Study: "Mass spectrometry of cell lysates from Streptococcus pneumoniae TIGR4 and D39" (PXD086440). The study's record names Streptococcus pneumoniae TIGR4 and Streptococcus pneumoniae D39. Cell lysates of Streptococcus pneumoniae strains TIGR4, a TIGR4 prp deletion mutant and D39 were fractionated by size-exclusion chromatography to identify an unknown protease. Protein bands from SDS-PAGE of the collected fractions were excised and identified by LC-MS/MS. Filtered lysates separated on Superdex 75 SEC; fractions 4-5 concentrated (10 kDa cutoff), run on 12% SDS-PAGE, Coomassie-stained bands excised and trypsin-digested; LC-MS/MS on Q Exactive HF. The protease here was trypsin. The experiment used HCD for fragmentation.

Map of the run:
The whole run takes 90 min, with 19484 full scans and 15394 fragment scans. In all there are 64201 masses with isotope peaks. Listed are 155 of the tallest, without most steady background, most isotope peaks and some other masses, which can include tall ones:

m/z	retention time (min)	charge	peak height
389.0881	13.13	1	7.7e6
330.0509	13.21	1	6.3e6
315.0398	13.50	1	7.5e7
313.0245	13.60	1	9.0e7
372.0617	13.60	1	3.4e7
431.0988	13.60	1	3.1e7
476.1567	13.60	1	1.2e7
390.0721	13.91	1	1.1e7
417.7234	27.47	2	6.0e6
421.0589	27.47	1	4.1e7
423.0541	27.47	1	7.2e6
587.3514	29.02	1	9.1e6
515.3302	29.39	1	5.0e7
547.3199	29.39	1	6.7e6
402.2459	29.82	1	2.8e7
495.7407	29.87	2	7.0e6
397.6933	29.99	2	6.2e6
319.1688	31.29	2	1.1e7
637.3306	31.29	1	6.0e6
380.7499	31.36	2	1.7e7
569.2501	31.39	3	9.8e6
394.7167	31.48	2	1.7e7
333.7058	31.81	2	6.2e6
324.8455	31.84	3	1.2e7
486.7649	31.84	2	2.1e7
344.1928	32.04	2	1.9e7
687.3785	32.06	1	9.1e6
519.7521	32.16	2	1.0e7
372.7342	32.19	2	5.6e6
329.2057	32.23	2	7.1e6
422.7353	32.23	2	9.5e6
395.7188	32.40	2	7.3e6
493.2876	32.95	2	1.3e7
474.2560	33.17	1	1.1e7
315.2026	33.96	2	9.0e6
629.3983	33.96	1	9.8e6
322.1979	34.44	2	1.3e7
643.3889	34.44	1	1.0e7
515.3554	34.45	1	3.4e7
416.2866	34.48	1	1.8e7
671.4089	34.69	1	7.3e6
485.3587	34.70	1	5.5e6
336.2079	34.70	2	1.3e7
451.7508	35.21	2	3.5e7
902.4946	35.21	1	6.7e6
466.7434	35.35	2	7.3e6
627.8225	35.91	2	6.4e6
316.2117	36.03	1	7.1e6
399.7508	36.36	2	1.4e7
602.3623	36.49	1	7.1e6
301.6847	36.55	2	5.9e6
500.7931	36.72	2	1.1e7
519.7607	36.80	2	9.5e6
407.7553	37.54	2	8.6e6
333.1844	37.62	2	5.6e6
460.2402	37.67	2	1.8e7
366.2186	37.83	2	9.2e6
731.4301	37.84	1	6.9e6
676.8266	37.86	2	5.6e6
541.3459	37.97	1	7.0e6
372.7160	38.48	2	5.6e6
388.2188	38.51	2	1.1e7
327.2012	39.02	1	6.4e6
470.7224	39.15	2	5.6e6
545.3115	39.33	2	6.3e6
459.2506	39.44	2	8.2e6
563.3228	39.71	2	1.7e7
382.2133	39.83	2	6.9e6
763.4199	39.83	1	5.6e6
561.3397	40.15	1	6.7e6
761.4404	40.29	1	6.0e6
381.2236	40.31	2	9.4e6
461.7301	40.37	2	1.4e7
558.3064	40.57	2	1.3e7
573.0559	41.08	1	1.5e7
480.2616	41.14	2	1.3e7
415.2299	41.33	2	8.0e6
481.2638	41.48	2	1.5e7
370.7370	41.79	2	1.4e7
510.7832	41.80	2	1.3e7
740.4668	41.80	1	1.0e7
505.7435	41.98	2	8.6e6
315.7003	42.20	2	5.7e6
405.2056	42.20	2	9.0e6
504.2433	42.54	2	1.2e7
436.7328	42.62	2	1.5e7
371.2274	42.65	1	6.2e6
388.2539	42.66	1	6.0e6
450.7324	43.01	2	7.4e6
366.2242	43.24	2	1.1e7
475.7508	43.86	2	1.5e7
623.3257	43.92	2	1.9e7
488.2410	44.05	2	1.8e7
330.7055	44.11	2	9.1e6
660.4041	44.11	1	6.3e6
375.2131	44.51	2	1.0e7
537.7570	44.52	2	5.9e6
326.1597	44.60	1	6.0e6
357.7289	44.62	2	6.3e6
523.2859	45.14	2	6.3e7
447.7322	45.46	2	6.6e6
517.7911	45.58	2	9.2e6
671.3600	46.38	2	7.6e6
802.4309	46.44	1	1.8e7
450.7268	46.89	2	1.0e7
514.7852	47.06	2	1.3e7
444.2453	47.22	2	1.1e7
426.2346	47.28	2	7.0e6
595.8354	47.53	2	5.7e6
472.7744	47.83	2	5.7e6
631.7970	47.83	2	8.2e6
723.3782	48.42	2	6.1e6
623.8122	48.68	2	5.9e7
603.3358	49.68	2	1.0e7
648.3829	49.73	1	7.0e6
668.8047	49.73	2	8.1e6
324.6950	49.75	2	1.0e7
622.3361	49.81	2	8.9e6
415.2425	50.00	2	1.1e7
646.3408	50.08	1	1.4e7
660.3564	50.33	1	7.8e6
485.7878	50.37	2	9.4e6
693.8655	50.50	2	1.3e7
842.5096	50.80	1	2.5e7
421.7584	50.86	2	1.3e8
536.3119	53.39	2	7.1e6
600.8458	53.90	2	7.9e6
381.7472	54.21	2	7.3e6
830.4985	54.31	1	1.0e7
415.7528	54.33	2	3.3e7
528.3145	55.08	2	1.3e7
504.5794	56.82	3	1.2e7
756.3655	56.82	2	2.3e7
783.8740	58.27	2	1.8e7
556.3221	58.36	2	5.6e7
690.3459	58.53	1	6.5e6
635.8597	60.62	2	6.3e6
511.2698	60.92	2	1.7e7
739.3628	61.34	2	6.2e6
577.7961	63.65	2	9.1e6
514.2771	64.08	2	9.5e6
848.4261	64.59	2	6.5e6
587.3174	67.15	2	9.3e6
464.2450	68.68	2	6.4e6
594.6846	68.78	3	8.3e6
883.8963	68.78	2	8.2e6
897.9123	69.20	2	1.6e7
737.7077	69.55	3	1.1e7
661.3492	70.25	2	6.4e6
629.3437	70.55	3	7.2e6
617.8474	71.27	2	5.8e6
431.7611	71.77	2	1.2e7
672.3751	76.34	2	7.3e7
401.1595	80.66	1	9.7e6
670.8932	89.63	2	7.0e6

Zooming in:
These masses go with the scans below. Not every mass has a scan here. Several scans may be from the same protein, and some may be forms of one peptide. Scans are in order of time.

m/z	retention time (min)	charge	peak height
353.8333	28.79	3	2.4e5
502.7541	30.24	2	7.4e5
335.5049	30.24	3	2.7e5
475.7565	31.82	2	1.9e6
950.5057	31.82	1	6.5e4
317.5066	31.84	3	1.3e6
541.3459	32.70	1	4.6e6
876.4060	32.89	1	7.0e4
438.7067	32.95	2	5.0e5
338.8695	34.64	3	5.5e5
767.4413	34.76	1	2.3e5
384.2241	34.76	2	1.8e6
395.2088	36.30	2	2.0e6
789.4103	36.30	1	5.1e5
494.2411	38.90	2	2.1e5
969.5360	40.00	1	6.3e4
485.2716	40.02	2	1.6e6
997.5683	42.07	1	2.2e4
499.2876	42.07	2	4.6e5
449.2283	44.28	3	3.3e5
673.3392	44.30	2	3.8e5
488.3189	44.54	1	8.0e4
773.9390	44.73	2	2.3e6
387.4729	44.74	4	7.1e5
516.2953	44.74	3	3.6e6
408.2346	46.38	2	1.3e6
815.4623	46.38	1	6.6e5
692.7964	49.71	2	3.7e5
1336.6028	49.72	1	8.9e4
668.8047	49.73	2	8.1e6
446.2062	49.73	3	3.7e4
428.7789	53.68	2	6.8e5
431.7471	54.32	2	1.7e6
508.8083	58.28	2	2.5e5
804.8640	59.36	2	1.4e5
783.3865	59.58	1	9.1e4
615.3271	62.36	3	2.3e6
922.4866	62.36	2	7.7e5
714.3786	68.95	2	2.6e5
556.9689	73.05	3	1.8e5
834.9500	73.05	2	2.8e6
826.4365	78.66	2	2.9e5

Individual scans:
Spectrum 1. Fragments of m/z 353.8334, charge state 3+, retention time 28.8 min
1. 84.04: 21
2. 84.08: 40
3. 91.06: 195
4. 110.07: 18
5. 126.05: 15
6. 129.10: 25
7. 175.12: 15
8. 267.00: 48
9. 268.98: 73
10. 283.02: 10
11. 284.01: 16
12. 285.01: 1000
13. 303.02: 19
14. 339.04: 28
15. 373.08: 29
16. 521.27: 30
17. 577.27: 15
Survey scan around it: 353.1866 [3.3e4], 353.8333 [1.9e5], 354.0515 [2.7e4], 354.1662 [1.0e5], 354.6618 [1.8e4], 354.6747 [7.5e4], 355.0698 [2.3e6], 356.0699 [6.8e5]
Annotation:
521.27	y4
129.10	y1-H2O
84.04	immonium E-H2O
84.08	immonium K-NH3
110.07	immonium H
Hits:
1. ESNAHPNYK | low

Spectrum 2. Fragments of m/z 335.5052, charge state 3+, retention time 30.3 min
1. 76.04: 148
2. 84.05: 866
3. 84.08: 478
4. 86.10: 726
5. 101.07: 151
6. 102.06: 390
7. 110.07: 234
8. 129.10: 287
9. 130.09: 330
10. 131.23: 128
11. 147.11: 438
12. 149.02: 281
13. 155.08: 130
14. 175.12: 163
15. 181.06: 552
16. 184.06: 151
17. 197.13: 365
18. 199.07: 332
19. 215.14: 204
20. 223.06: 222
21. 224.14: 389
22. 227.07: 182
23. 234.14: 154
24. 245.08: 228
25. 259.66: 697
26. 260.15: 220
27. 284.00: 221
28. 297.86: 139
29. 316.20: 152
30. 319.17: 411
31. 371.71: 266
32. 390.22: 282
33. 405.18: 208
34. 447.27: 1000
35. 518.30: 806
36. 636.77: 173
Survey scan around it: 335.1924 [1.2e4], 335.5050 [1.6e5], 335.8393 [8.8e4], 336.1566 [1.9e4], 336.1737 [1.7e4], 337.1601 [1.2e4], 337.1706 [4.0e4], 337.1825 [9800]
Annotation:
147.11	y1 +K
447.27	y4 +GSR
224.14	y4^2
518.30	y5 +A
259.66	y5^2
316.20	y6^2 +L
245.08	b2 +ED
129.10	y1-H2O
130.09	y1-NH3
215.14	y4-H2O^2
371.71	y7-H2O^2
227.07	b2-H2O
102.06	a1
84.05	immonium E-H2O
84.08	immonium K-NH3
86.10	immonium L/I
Hits:
1. EDELAGSRK | very high

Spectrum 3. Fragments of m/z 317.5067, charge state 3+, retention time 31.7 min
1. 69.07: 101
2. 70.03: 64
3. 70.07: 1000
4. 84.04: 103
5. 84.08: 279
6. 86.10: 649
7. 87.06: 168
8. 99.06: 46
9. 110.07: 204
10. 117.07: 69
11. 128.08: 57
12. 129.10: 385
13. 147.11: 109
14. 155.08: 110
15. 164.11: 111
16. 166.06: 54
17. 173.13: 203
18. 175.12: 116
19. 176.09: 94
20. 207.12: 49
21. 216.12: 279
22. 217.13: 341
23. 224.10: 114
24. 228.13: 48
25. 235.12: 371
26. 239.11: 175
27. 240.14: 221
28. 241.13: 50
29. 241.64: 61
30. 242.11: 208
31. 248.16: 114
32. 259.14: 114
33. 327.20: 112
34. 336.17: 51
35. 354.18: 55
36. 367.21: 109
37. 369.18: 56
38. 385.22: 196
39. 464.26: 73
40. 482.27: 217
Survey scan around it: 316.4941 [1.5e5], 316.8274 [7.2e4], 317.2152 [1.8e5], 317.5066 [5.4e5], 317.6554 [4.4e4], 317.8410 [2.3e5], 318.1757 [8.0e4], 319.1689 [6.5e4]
Annotation:
147.11	y1 +K
248.16	y2 +T
385.22	y3 +H
482.27	y4 +P
241.64	y4^2
155.08	b2 +PG
242.11	b3 +S
129.10	y1-H2O
367.21	y3-H2O
464.26	y4-H2O
224.10	b3-H2O
207.12	int PH-CO
228.13	int IN
235.12	int PH
239.11	int HT
336.17	int PHT
70.07	immonium P
84.08	immonium K-NH3
86.10	immonium L/I
87.06	immonium N
110.07	immonium H
Hits:
1. PGSINPHTK | very high

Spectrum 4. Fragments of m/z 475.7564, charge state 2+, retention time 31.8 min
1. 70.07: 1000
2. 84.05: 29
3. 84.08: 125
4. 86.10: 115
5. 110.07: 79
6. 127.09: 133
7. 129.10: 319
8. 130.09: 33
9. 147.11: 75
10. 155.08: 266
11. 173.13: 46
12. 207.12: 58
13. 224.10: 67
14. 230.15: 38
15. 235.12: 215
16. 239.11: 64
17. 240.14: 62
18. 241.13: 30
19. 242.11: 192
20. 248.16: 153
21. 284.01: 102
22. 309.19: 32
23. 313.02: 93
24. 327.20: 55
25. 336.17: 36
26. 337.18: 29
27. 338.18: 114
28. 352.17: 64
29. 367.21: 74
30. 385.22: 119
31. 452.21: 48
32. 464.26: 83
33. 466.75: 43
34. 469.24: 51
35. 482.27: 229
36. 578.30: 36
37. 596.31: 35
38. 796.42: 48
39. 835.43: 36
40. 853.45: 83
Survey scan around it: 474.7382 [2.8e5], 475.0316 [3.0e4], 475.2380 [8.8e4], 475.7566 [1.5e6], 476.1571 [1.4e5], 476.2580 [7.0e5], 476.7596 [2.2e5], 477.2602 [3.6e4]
Same neutral mass as scan 3, in a different charge state and at about the same time. Recurring here: that scan's b2, b3, y1, y2, y3 and y4.
Annotation:
147.11	y1 +K
248.16	y2 +T
385.22	y3 +H
482.27	y4 +P
596.31	y5 +N
796.42	y7 +SI
853.45	y8 +G
155.08	b2 +PG
242.11	b3 +S
469.24	b5 +IN
352.17	b7^2 +PH
129.10	y1-H2O
130.09	y1-NH3
230.15	y2-H2O
367.21	y3-H2O
464.26	y4-H2O
578.30	y5-H2O
835.43	y8-H2O
224.10	b3-H2O
337.18	b4-H2O
452.21	b5-NH3
127.09	a2
466.75	precursor-H2O^2
207.12	int PH-CO
235.12	int PH
239.11	int HT
336.17	int PHT
70.07	immonium P
84.08	immonium K-NH3
86.10	immonium L/I
110.07	immonium H
Hits:
1. PGSINPHTK | very high

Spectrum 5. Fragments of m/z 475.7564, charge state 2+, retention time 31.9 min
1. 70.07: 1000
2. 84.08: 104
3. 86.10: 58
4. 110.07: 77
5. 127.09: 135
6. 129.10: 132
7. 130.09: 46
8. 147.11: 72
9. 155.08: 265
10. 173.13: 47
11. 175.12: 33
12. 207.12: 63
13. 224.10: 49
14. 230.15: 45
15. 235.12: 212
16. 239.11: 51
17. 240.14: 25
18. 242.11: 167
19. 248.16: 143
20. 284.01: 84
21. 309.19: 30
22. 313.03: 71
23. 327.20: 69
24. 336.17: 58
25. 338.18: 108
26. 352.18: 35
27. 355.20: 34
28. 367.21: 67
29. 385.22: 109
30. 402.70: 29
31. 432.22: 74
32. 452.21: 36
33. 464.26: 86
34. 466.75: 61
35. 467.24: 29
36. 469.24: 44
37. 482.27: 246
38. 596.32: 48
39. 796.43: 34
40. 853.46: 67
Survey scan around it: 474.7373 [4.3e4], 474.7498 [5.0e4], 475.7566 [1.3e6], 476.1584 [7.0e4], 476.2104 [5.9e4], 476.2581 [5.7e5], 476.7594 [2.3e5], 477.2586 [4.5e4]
The same precursor as scan 4 and at about the same time. Shared peaks include scan 4's b7^2, y1, y2, y3, y4, y5, y7 and y8.
Annotation:
147.11	y1 +K
248.16	y2 +T
385.22	y3 +H
482.27	y4 +P
596.32	y5 +N
796.43	y7 +SI
853.46	y8 +G
155.08	b2 +PG
242.11	b3 +S
355.20	b4 +I
469.24	b5 +N
352.18	b7^2 +PH
402.70	b8^2 +T
129.10	y1-H2O
130.09	y1-NH3
230.15	y2-H2O
367.21	y3-H2O
464.26	y4-H2O
224.10	b3-H2O
452.21	b5-NH3
127.09	a2
327.20	a4
466.75	precursor-H2O^2
467.24	precursor-NH3^2
207.12	int PH-CO
235.12	int PH
239.11	int HT
336.17	int PHT
70.07	immonium P
84.08	immonium K-NH3
86.10	immonium L/I
110.07	immonium H
Hits:
1. PGSINPHTK | very high

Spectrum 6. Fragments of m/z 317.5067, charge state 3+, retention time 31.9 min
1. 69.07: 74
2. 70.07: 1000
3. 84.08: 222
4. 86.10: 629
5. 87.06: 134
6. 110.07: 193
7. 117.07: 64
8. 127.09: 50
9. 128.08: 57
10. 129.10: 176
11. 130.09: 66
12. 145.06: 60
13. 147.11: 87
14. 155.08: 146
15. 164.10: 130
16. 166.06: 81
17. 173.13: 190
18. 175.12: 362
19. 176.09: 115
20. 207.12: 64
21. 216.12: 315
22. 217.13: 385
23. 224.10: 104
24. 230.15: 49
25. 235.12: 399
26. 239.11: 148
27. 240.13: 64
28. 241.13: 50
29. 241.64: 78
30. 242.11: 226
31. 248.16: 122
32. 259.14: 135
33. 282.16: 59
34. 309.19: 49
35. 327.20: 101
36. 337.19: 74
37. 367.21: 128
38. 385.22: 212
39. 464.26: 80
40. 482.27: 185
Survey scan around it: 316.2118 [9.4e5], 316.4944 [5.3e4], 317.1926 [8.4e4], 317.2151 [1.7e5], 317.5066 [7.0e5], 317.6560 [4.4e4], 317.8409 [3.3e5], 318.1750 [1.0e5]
Same precursor as scan 3 and at about the same time. The peaks in common include scan 3's b2, b3, y1, y2, y3, y4 and y4^2.
Annotation:
147.11	y1 +K
248.16	y2 +T
385.22	y3 +H
482.27	y4 +P
241.64	y4^2
155.08	b2 +PG
242.11	b3 +S
129.10	y1-H2O
130.09	y1-NH3
230.15	y2-H2O
367.21	y3-H2O
464.26	y4-H2O
224.10	b3-H2O
337.19	b4-H2O
127.09	a2
117.07	int GS-CO
145.06	int GS
207.12	int PH-CO
235.12	int PH
239.11	int HT
70.07	immonium P
84.08	immonium K-NH3
86.10	immonium L/I
87.06	immonium N
110.07	immonium H
Hits:
1. PGSINPHTK | very high

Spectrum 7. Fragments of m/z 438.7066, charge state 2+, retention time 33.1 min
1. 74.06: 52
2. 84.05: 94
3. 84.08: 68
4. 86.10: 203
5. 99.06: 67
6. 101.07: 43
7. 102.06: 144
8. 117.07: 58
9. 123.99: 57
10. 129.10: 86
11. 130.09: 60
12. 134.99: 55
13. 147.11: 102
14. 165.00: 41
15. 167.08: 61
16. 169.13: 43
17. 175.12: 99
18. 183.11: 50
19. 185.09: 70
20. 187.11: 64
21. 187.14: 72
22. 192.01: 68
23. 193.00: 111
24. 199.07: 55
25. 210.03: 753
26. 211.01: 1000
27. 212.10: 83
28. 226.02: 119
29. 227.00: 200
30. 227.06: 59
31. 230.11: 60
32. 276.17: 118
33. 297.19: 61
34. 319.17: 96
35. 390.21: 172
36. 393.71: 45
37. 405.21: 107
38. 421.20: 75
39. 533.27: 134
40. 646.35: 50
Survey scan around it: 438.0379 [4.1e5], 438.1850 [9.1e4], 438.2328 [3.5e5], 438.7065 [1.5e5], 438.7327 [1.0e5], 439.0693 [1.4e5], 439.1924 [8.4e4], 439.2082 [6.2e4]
Annotation:
175.12	y1 +R
319.17	y3 +GS
390.21	y4 +A
227.06	b2-H2O
102.06	a1
84.05	immonium E-H2O
86.10	immonium L/I
Hits:
1. EDELAGSR | high

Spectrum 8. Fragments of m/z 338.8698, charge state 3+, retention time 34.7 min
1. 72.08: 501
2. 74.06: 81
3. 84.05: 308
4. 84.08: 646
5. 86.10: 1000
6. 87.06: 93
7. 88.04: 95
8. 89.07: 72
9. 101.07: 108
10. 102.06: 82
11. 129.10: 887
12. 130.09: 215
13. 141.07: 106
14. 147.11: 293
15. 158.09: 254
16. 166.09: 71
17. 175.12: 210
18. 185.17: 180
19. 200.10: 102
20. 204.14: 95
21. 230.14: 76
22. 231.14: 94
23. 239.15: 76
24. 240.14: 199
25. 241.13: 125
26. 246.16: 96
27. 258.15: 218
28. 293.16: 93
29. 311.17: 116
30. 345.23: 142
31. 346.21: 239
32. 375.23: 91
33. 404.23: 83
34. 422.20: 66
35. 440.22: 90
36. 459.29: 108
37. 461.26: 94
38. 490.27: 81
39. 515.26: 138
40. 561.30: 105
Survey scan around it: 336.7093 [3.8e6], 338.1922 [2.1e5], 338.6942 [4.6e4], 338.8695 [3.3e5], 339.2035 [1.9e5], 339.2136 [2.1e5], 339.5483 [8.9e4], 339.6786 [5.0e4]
Annotation: none made
Hits: no peptide assigned

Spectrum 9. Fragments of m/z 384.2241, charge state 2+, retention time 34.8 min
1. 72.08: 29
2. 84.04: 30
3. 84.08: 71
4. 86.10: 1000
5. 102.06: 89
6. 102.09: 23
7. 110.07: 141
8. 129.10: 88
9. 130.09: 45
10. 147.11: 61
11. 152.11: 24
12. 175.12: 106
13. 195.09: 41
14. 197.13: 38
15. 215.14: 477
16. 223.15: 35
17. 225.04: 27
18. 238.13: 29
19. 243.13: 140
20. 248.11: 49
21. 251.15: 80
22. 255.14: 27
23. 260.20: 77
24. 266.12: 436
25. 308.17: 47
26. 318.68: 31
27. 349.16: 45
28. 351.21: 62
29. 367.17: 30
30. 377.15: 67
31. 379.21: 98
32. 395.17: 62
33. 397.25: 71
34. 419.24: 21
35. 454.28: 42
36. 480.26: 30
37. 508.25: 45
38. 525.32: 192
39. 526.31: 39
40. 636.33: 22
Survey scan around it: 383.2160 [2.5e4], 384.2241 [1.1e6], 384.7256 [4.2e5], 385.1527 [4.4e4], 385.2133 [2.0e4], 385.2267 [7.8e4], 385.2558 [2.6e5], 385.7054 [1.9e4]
Annotation:
147.11	y1 +K
260.20	y2 +L
397.25	y3 +H
454.28	y4 +G
525.32	y5 +A
243.13	b2 +LE
508.25	b5 +AGH
129.10	y1-H2O
130.09	y1-NH3
215.14	a2
480.26	a5
195.09	int GH
223.15	int HL-CO
251.15	int HL
266.12	int AGH
308.17	int GHL
379.21	int AGHL
395.17	int EAGH
84.04	immonium E-H2O
84.08	immonium K-NH3
86.10	immonium L/I
102.06	immonium E
110.07	immonium H
Hits:
1. LEAGHLK | high

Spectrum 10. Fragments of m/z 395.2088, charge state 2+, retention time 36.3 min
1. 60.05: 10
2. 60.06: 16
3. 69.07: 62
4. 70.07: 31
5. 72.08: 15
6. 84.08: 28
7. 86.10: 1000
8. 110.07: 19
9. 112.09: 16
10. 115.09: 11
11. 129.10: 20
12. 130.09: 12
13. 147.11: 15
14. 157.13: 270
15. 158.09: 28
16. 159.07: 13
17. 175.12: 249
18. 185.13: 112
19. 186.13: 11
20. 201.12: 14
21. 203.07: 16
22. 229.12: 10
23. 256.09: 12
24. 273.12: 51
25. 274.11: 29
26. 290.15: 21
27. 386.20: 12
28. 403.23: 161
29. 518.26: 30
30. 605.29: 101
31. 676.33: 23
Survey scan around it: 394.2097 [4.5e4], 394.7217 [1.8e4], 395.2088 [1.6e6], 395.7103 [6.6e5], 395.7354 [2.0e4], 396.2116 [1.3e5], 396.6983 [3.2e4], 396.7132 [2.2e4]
Annotation:
175.12	y1 +R
290.15	y2 +D
403.23	y3 +I
518.26	y4 +D
605.29	y5 +S
676.33	y6 +A
185.13	b2 +IA
158.09	y1-NH3
273.12	y2-NH3
157.13	a2
386.20	precursor-H2O^2
203.07	int SD
60.05	immonium S
86.10	immonium L/I
112.09	immonium R-NH3
186.13	b2 isotope
Hits:
1. IASDIDR | very high

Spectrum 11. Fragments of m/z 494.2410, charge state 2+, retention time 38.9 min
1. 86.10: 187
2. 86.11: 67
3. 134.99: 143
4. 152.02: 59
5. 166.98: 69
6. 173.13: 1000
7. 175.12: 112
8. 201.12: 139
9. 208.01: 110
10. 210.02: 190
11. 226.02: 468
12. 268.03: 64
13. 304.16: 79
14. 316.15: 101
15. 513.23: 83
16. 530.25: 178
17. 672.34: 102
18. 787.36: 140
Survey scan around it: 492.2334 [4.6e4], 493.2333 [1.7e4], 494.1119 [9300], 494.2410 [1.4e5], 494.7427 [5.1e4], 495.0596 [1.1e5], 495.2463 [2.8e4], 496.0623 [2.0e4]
Annotation:
175.12	y1 +R
304.16	y2 +E
530.25	y4 +PE
672.34	y6 +AA
787.36	y7 +D
201.12	b2 +SI
316.15	b3 +D
513.23	y4-NH3
173.13	a2
86.10	immonium L/I
Hits:
1. SIDAAPEER | very high

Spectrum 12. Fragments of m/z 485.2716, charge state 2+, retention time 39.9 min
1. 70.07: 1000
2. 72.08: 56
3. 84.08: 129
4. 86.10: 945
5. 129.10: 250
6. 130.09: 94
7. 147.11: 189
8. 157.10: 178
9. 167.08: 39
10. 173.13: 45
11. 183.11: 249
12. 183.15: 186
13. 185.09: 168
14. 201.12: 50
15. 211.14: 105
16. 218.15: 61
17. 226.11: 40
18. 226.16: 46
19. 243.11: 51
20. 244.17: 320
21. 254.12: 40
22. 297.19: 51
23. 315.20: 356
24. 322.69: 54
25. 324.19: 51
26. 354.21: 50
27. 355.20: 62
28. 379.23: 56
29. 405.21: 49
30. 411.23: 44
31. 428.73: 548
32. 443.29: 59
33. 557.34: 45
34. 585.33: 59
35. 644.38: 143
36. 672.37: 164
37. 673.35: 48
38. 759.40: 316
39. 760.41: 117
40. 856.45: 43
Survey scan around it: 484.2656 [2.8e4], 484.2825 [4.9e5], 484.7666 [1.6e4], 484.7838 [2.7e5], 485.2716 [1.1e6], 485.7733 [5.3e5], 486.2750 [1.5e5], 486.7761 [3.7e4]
Annotation:
147.11	y1 +K
244.17	y2 +P
585.33	y5 +VNQ
672.37	y6 +S
759.40	y7 +S
856.45	y8 +P
428.73	y8^2
211.14	b2 +LP
129.10	y1-H2O
130.09	y1-NH3
355.20	y3-NH3
183.15	a2
157.10	int PS-CO
167.08	int PS-H2O
185.09	int PS
243.11	int NQ
70.07	immonium P
72.08	immonium V
84.08	immonium K-NH3
86.10	immonium L/I
Hits:
1. LPSSVNQPK | very high

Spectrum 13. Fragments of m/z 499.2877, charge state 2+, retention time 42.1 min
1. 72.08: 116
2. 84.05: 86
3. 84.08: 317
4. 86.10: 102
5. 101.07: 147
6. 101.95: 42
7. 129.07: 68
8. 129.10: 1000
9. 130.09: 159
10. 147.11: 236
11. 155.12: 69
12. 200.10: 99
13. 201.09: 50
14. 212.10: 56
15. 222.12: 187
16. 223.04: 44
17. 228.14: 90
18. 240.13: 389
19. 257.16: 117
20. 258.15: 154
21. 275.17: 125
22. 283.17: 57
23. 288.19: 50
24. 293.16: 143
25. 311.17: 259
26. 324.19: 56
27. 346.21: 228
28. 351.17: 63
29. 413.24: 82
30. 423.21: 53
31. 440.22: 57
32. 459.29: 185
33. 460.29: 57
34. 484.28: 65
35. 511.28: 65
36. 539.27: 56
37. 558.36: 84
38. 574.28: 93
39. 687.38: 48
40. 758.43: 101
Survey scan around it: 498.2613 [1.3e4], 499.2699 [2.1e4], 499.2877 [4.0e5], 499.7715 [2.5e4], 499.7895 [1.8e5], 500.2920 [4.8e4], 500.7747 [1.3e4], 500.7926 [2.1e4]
Annotation:
147.11	y1 +K
275.17	y2 +Q
346.21	y3 +A
459.29	y4 +L
558.36	y5 +V
758.43	y7 +AE
240.13	b2 +[Gln->pyro-Glu]-QK
311.17	b3 +A
440.22	b4 +E
129.10	y1-H2O
130.09	y1-NH3
257.16	y2-H2O
258.15	y2-NH3
222.12	b2-H2O
293.16	b3-H2O
212.10	b4-NH3^2
84.05	a1
283.17	a3
200.10	int AQ
201.09	int AE
413.24	int AEVL
72.08	immonium V
84.08	immonium K-NH3
86.10	immonium L/I
101.07	immonium Q
Hits:
1. [Gln->pyro-Glu]-QKAEVLAQK | very high

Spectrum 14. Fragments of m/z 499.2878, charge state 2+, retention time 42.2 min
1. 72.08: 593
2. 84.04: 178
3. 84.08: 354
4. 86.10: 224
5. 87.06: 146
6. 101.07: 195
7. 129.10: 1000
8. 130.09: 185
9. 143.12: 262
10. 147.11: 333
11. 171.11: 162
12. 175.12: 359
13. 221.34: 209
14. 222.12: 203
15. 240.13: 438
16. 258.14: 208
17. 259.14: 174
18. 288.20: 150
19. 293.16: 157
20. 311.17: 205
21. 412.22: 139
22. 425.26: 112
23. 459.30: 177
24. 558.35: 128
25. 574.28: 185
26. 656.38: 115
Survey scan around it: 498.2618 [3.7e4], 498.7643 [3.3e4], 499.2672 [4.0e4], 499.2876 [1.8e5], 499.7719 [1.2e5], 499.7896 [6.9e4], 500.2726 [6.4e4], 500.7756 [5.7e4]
The same precursor as scan 13 and at about the same time. The peaks in common include scan 13's b2, b3, y1, y4 and y5.
Annotation:
147.11	y1 +K
459.30	y4 +LAQ
558.35	y5 +V
240.13	b2 +[Gln->pyro-Glu]-QK
311.17	b3 +A
129.10	y1-H2O
130.09	y1-NH3
258.14	y2-NH3
222.12	b2-H2O
293.16	b3-H2O
84.04	a1
72.08	immonium V
84.08	immonium K-NH3
86.10	immonium L/I
101.07	immonium Q
Hits:
1. [Gln->pyro-Glu]-QKAEVLAQK | very high

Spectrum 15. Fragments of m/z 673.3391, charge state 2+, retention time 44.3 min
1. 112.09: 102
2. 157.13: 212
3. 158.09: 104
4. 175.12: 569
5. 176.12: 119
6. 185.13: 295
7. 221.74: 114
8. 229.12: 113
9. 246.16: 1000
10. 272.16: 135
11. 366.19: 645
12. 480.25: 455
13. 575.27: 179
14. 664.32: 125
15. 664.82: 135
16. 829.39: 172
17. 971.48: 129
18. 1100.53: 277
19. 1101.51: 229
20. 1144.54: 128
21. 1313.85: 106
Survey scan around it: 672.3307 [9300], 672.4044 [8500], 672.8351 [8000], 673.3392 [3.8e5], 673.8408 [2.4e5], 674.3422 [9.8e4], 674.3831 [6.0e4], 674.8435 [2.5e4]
Annotation:
175.12	y1 +R
246.16	y2 +A
366.19	y6^2
480.25	y8^2 +ID
185.13	b2 +IA
971.48	b9
1100.53	b10 +E
158.09	y1-NH3
157.13	a2
664.82	precursor-NH3^2
112.09	immonium R-NH3
Hits:
1. IASDIDRAEEAR | very high

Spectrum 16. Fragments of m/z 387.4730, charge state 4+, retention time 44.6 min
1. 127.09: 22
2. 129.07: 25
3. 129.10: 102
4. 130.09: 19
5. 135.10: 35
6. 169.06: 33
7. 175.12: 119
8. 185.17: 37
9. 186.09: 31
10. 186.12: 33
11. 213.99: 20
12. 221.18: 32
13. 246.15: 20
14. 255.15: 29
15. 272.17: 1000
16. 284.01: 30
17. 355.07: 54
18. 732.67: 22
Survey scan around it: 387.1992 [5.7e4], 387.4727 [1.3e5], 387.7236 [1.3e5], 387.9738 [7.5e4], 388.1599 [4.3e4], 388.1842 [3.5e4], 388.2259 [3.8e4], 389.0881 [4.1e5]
Annotation:
175.12	y1 +R
272.17	y2 +P
186.09	b2 +QG
255.15	y2-NH3
169.06	b2-NH3
Hits:
1. QGYLKKTQSQIPR | high

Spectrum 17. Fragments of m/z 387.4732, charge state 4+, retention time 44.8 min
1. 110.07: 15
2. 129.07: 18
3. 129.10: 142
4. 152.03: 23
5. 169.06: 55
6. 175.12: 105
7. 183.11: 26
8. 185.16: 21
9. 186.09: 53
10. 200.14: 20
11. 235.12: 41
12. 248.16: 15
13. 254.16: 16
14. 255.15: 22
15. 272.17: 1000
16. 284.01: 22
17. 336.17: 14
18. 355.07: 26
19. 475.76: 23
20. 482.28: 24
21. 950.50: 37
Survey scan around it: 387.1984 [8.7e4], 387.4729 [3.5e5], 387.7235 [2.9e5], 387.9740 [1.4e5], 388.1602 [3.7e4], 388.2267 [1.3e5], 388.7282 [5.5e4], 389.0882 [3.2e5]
Annotation:
248.16	y2 +TK
482.28	y4 +PH
950.50	y9
475.76	y9^2
186.09	b2 +GQ
129.10	y1-H2O
169.06	b2-NH3
110.07	immonium H
Hits:
1. GQVIAKPGSINPHTK | high

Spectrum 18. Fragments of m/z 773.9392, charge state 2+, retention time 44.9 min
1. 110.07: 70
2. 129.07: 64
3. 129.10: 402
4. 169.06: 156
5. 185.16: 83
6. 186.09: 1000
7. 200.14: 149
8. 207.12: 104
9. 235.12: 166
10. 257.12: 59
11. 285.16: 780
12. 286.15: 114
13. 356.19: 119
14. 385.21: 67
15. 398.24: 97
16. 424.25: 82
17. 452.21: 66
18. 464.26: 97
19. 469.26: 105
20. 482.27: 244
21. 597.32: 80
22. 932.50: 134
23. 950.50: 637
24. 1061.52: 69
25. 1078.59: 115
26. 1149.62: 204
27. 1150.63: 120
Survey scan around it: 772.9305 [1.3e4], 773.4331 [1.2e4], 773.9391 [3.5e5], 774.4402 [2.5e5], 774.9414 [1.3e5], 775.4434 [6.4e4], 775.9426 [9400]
Same neutral mass as scan 17, in a different charge state and at about the same time. The peaks in common include that scan's b2, y4 and y9.
Annotation:
482.27	y4
950.50	y9
1078.59	y10 +K
1149.62	y11 +A
186.09	b2 +GQ
285.16	b3 +V
398.24	b4 +I
129.10	y1-H2O
464.26	y4-H2O
932.50	y9-H2O
169.06	b2-NH3
200.14	int AK
207.12	int PH-CO
235.12	int PH
110.07	immonium H
Hits:
1. GQVIAKPGSINPHTK | high

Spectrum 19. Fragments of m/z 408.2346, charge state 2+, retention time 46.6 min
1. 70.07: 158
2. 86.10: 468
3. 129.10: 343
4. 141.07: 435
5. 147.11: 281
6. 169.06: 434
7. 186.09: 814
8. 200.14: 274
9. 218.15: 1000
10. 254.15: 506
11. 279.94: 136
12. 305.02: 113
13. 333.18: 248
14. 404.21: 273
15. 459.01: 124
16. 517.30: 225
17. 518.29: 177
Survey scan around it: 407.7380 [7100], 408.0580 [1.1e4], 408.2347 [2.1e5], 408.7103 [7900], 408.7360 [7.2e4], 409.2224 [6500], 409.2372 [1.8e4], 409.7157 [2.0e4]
Annotation:
147.11	y1 +K
218.15	y2 +A
333.18	y3 +D
404.21	y4 +A
517.30	y5 +L
186.09	b2 +AN
129.10	y1-H2O
200.14	y2-H2O
169.06	b2-NH3
86.10	immonium L/I
Hits:
1. ANILADAK | very high

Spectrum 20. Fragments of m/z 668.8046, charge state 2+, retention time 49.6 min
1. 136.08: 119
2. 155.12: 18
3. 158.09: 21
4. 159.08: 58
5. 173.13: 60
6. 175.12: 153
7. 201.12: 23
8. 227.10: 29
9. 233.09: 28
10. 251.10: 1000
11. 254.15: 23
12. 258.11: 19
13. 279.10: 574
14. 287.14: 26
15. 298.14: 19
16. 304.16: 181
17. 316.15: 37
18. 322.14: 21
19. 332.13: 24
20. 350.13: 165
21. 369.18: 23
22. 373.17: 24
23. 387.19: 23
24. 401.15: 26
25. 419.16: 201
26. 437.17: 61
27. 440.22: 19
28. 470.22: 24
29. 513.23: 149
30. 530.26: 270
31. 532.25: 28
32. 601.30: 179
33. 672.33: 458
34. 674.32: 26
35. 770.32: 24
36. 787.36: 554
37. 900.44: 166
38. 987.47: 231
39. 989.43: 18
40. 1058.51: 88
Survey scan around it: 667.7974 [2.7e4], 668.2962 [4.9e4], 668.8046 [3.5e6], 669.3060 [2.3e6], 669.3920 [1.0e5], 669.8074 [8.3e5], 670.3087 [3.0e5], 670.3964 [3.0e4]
Against scan 11, this peptide measures about 349.13 Da heavier. Shared peaks include that scan's y1, y2, y4, y6 and y7.
Annotation:
175.12	y1 +R
304.16	y2 +E
530.26	y4 +PE
601.30	y5 +A
672.33	y6 +A
787.36	y7 +D
900.44	y8 +I
987.47	y9 +S
1058.51	y10 +A
279.10	b2 +DY
350.13	b3 +A
437.17	b4 +S
158.09	y1-NH3
287.14	y2-NH3
513.23	y4-NH3
770.32	y7-NH3
419.16	b4-H2O
251.10	a2
322.14	a3
159.08	int AS
173.13	int SI-CO
201.12	int SI
227.10	int PE
258.11	int DAA
298.14	int APE
316.15	int SID
369.18	int AAPE
387.19	int ASID
136.08	immonium Y
Hits:
1. DYASIDAAPEER | very high

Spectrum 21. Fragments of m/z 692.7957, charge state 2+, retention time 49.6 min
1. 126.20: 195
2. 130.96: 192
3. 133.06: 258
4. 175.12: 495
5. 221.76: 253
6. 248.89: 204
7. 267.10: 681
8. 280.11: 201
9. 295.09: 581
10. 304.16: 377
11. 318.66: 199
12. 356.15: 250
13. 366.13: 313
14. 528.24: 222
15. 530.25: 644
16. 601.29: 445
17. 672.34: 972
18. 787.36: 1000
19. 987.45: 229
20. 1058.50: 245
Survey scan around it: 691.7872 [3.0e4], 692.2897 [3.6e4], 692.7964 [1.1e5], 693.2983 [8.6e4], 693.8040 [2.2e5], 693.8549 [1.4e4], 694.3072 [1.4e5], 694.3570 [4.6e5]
Annotation: none made
Hits: not identified

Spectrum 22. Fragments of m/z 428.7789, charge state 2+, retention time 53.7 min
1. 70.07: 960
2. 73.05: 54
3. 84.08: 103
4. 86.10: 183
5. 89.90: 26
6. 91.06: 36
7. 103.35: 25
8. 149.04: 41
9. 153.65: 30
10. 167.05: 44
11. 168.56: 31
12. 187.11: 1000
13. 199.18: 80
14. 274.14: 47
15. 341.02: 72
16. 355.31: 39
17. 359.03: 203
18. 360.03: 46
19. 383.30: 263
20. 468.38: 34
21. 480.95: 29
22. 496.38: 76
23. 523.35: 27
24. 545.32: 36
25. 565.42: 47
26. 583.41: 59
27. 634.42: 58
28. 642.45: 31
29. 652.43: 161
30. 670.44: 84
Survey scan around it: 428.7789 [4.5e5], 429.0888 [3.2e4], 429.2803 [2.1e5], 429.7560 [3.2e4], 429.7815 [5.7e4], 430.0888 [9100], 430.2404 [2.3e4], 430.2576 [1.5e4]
Annotation:
670.44	y6
187.11	b2 +SV
652.43	y6-H2O
70.07	immonium P
84.08	immonium K-NH3
86.10	immonium L/I
Hits:
1. SVILPTVK | low

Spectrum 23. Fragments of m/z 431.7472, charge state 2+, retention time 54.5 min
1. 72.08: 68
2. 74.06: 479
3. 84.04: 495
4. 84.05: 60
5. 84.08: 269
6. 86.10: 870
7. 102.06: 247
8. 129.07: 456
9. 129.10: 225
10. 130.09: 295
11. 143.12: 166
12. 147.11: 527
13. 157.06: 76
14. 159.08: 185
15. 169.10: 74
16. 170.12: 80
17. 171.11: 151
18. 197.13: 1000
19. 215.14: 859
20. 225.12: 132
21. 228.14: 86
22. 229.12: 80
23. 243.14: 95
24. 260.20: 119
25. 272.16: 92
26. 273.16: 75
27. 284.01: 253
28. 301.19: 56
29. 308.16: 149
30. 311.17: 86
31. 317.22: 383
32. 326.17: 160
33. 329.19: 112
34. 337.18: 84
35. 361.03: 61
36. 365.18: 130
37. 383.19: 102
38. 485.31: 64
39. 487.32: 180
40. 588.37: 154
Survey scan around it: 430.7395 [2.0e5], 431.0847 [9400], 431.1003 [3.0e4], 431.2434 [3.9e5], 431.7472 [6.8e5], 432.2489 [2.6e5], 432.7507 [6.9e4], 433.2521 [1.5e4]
Annotation: none made
Hits: no peptide assigned

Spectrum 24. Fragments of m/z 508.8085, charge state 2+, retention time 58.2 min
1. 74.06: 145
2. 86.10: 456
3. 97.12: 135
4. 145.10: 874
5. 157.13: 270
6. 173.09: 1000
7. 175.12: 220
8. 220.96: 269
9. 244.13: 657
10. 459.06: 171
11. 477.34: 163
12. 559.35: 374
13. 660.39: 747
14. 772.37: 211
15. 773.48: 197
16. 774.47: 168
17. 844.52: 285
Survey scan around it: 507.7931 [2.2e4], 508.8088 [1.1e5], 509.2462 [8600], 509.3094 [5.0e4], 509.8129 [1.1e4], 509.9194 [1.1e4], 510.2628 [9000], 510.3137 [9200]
Annotation:
175.12	y1 +R
559.35	y5
660.39	y6 +T
773.48	y7 +I
844.52	y8 +A
173.09	b2 +TA
244.13	b3 +A
74.06	a1
145.10	a2
86.10	immonium L/I
Hits:
1. TAAITTVLAR | very high

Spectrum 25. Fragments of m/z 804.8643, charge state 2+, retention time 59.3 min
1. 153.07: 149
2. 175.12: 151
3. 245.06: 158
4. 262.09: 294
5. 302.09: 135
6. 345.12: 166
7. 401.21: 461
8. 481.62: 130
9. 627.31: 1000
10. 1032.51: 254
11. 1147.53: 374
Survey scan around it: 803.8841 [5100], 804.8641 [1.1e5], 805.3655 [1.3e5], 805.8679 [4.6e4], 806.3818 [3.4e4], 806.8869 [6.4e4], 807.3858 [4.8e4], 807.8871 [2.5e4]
Annotation:
175.12	y1 +R
401.21	y3 +PE
627.31	y5 +PE
1032.51	y8 +EYI
1147.53	y9 +D
262.09	b2 +M[Oxidation]N
245.06	b2-NH3
345.12	b3-H2O
Hits:
1. M[Oxidation]NTVDEYIPEPER | very high

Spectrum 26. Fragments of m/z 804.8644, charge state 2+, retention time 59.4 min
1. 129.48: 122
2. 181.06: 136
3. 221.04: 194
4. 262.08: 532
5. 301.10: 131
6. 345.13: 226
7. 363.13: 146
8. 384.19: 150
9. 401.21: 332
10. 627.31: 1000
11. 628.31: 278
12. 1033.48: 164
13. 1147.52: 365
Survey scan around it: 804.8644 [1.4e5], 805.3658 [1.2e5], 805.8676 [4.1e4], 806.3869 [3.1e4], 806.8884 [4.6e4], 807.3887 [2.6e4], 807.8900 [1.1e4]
Same precursor as scan 25 and at about the same time. Recurring here: scan 25's b2, y3, y5 and y9.
Annotation:
401.21	y3 +PER
627.31	y5 +PE
1147.52	y9
262.08	b2 +M[Oxidation]N
363.13	b3 +T
384.19	y3-NH3
345.13	b3-H2O
Hits:
1. M[Oxidation]NTVDEYIPEPER | high

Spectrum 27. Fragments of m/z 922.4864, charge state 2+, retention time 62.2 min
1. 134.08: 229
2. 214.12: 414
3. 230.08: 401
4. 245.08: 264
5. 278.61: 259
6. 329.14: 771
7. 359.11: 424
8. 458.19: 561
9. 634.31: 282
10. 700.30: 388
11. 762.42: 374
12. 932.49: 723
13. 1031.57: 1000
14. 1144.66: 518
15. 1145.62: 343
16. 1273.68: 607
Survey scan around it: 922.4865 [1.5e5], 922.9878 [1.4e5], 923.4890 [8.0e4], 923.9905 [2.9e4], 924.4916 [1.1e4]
Annotation:
634.31	y5
932.49	y8 +GIK
1031.57	y9 +V
1144.66	y10 +I
1273.68	y11 +E
214.12	b2 +VN
329.14	b3 +D
458.19	b4 +E
230.08	int ND
245.08	int DE
Hits:
1. VNDEIEIVGIKEETQK | very high

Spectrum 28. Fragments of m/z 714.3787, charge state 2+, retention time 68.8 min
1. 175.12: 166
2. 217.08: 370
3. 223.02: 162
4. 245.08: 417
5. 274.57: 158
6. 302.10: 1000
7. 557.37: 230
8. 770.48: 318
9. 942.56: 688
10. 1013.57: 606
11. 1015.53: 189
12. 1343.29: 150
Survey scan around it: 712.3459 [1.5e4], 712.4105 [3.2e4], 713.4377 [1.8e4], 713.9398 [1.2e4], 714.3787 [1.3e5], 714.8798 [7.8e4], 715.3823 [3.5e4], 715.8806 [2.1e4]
Annotation:
175.12	y1 +R
770.48	y7
1013.57	y10 +AGD
245.08	b2 +DE
302.10	b3 +G
217.08	a2
Hits:
1. DEGLAGDNVGVLLR | high

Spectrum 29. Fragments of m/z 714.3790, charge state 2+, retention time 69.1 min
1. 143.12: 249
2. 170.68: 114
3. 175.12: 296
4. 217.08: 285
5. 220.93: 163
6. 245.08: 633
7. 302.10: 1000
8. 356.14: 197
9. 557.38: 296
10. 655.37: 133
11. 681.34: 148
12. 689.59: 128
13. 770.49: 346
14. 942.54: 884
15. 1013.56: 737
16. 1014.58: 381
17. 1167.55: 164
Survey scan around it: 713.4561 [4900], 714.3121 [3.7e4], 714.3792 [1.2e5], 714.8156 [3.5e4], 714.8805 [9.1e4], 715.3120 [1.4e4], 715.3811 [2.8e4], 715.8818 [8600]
Same precursor as scan 28 and at about the same time. The peaks in common include that scan's b2, b3, y1, y7 and y10.
Annotation:
175.12	y1 +R
557.38	y5
770.49	y7 +NV
942.54	y9 +GD
1013.56	y10 +A
245.08	b2 +DE
302.10	b3 +G
217.08	a2
Hits:
1. DEGLAGDNVGVLLR | very high

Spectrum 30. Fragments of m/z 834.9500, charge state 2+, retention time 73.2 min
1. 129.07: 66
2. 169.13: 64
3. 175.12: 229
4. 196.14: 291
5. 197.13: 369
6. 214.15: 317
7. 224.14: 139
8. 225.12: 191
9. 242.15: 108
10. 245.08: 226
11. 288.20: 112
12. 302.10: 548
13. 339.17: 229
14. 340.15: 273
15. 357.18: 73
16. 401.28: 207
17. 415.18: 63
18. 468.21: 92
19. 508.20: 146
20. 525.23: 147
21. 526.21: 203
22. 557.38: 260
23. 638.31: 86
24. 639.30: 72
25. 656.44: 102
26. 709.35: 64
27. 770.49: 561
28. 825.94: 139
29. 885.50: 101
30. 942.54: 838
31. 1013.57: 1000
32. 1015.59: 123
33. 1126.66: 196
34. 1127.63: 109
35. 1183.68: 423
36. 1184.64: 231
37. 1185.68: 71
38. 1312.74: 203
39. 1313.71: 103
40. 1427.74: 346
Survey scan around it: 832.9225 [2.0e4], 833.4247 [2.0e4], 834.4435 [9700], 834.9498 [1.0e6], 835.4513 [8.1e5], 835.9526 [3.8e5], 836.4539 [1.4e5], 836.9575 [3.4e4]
Against scan 29, the neutral mass is about 241.14 Da heavier. Recurring here: that scan's y1, y5, y7, y9 and y10.
Annotation:
175.12	y1 +R
288.20	y2 +L
401.28	y3 +L
557.38	y5 +GV
656.44	y6 +V
770.49	y7 +N
885.50	y8 +D
942.54	y9 +G
1013.57	y10 +A
1126.66	y11 +L
1183.68	y12 +G
1312.74	y13 +E
1427.74	y14 +D
242.15	b2 +QL
357.18	b3 +D
224.14	b2-H2O
225.12	b2-NH3
339.17	b3-H2O
340.15	b3-NH3
468.21	b4-H2O
525.23	b5-H2O
526.21	b5-NH3
638.31	b6-H2O
639.30	b6-NH3
709.35	b7-H2O
214.15	a2
825.94	precursor-H2O^2
129.07	int AG
245.08	int DE
302.10	int DEG
Hits:
1. QLDEGLAGDNVGVLLR | very high

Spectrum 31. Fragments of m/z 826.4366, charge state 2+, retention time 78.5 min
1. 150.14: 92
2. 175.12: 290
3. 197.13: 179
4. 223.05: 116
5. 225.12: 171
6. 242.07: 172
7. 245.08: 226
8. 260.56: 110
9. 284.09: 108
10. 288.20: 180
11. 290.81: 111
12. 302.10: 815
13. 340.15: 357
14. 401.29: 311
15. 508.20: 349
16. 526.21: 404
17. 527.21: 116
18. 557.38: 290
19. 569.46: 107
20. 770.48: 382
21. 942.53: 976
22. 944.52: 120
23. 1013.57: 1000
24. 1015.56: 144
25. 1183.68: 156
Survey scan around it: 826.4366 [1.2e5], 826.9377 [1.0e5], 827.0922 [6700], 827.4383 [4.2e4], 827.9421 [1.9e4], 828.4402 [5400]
Relative to scan 30, this peptide measures about 17.03 Da lighter. The peaks in common include that scan's y1, y2, y3, y5, y7, y9, y10 and y12. Moved by the same mass: scan 30's b2 to 225.12, b3 to 340.15.
Annotation:
175.12	y1 +R
288.20	y2 +L
401.29	y3 +L
557.38	y5 +GV
770.48	y7 +NV
942.53	y9 +GD
1013.57	y10 +A
1183.68	y12 +GL
225.12	b2 +[Gln->pyro-Glu]-QL
340.15	b3 +D
526.21	b5 +EG
508.20	b5-H2O
197.13	a2
245.08	int DE
302.10	int DEG
Hits:
1. [Gln->pyro-Glu]-QLDEGLAGDNVGVLLR | very high

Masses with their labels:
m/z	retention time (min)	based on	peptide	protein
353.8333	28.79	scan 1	ESNAHPNYK (uncertain)	fabK, if the peptide is right
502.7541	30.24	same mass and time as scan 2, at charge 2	EDELAGSRK	atpF
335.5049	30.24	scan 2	EDELAGSRK	atpF
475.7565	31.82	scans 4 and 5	PGSINPHTK	tuf
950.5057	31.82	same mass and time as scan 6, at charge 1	PGSINPHTK	tuf
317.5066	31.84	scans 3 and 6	PGSINPHTK	tuf
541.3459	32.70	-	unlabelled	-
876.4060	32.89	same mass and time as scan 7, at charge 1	EDELAGSR	atpF
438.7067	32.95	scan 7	EDELAGSR	atpF
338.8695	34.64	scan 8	unlabelled	-
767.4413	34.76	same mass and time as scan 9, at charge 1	LEAGHLK	atpF
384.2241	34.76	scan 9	LEAGHLK	atpF
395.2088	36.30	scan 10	IASDIDR	atpF
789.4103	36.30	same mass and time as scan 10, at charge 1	IASDIDR	atpF
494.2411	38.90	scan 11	SIDAAPEER	tuf
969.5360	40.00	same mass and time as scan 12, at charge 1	LPSSVNQPK	tuf
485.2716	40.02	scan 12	LPSSVNQPK	tuf
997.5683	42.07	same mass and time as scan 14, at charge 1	[Gln->pyro-Glu]-QKAEVLAQK	atpF
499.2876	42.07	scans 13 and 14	[Gln->pyro-Glu]-QKAEVLAQK	atpF
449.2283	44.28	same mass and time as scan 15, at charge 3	IASDIDRAEEAR	atpF
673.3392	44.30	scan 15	IASDIDRAEEAR	atpF
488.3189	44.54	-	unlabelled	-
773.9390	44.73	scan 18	GQVIAKPGSINPHTK	tuf
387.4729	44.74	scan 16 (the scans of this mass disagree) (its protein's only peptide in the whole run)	QGYLKKTQSQIPR	S24 family peptidase (A0A6G2DIG2) (rests on one peptide)
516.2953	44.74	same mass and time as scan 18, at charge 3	GQVIAKPGSINPHTK	tuf
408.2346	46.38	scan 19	ANILADAK	atpF
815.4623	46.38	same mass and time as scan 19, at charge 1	ANILADAK	atpF
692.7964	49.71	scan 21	unlabelled	-
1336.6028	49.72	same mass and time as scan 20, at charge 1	DYASIDAAPEER	tuf
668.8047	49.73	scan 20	DYASIDAAPEER	tuf
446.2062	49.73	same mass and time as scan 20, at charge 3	DYASIDAAPEER	tuf
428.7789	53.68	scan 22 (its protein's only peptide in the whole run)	SVILPTVK (uncertain)	Phage terminase large subunit (A0AA87C8N8), if the peptide is right (rests on one peptide)
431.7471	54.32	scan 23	unlabelled	-
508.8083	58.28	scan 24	TAAITTVLAR	tuf
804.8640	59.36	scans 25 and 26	M[Oxidation]NTVDEYIPEPER	tuf
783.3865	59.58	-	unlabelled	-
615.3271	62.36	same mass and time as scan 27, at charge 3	VNDEIEIVGIKEETQK	tuf
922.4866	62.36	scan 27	VNDEIEIVGIKEETQK	tuf
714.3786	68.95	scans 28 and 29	DEGLAGDNVGVLLR	tuf
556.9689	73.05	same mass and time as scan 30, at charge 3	QLDEGLAGDNVGVLLR	tuf
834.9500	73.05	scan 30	QLDEGLAGDNVGVLLR	tuf
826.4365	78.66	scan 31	[Gln->pyro-Glu]-QLDEGLAGDNVGVLLR	tuf

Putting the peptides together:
- Scans 2, 7, 9, 10, 13, 14, 15 and 19: 7 peptides of ATP synthase subunit b (atpF, Q04HT5). These scans cover residues 45-65, 67-75 and 93-107 of its 164 residues.
- Scans 3, 4, 5, 6, 11, 12, 17, 18, 20, 24, 25, 26, 27, 28, 29, 30 and 31: 10 peptides of Elongation factor Tu (tuf, Q04N79). These scans cover residues 29-38, 40-60, 196-208, 242-257, 269-284 and 294-308 of its 398 residues.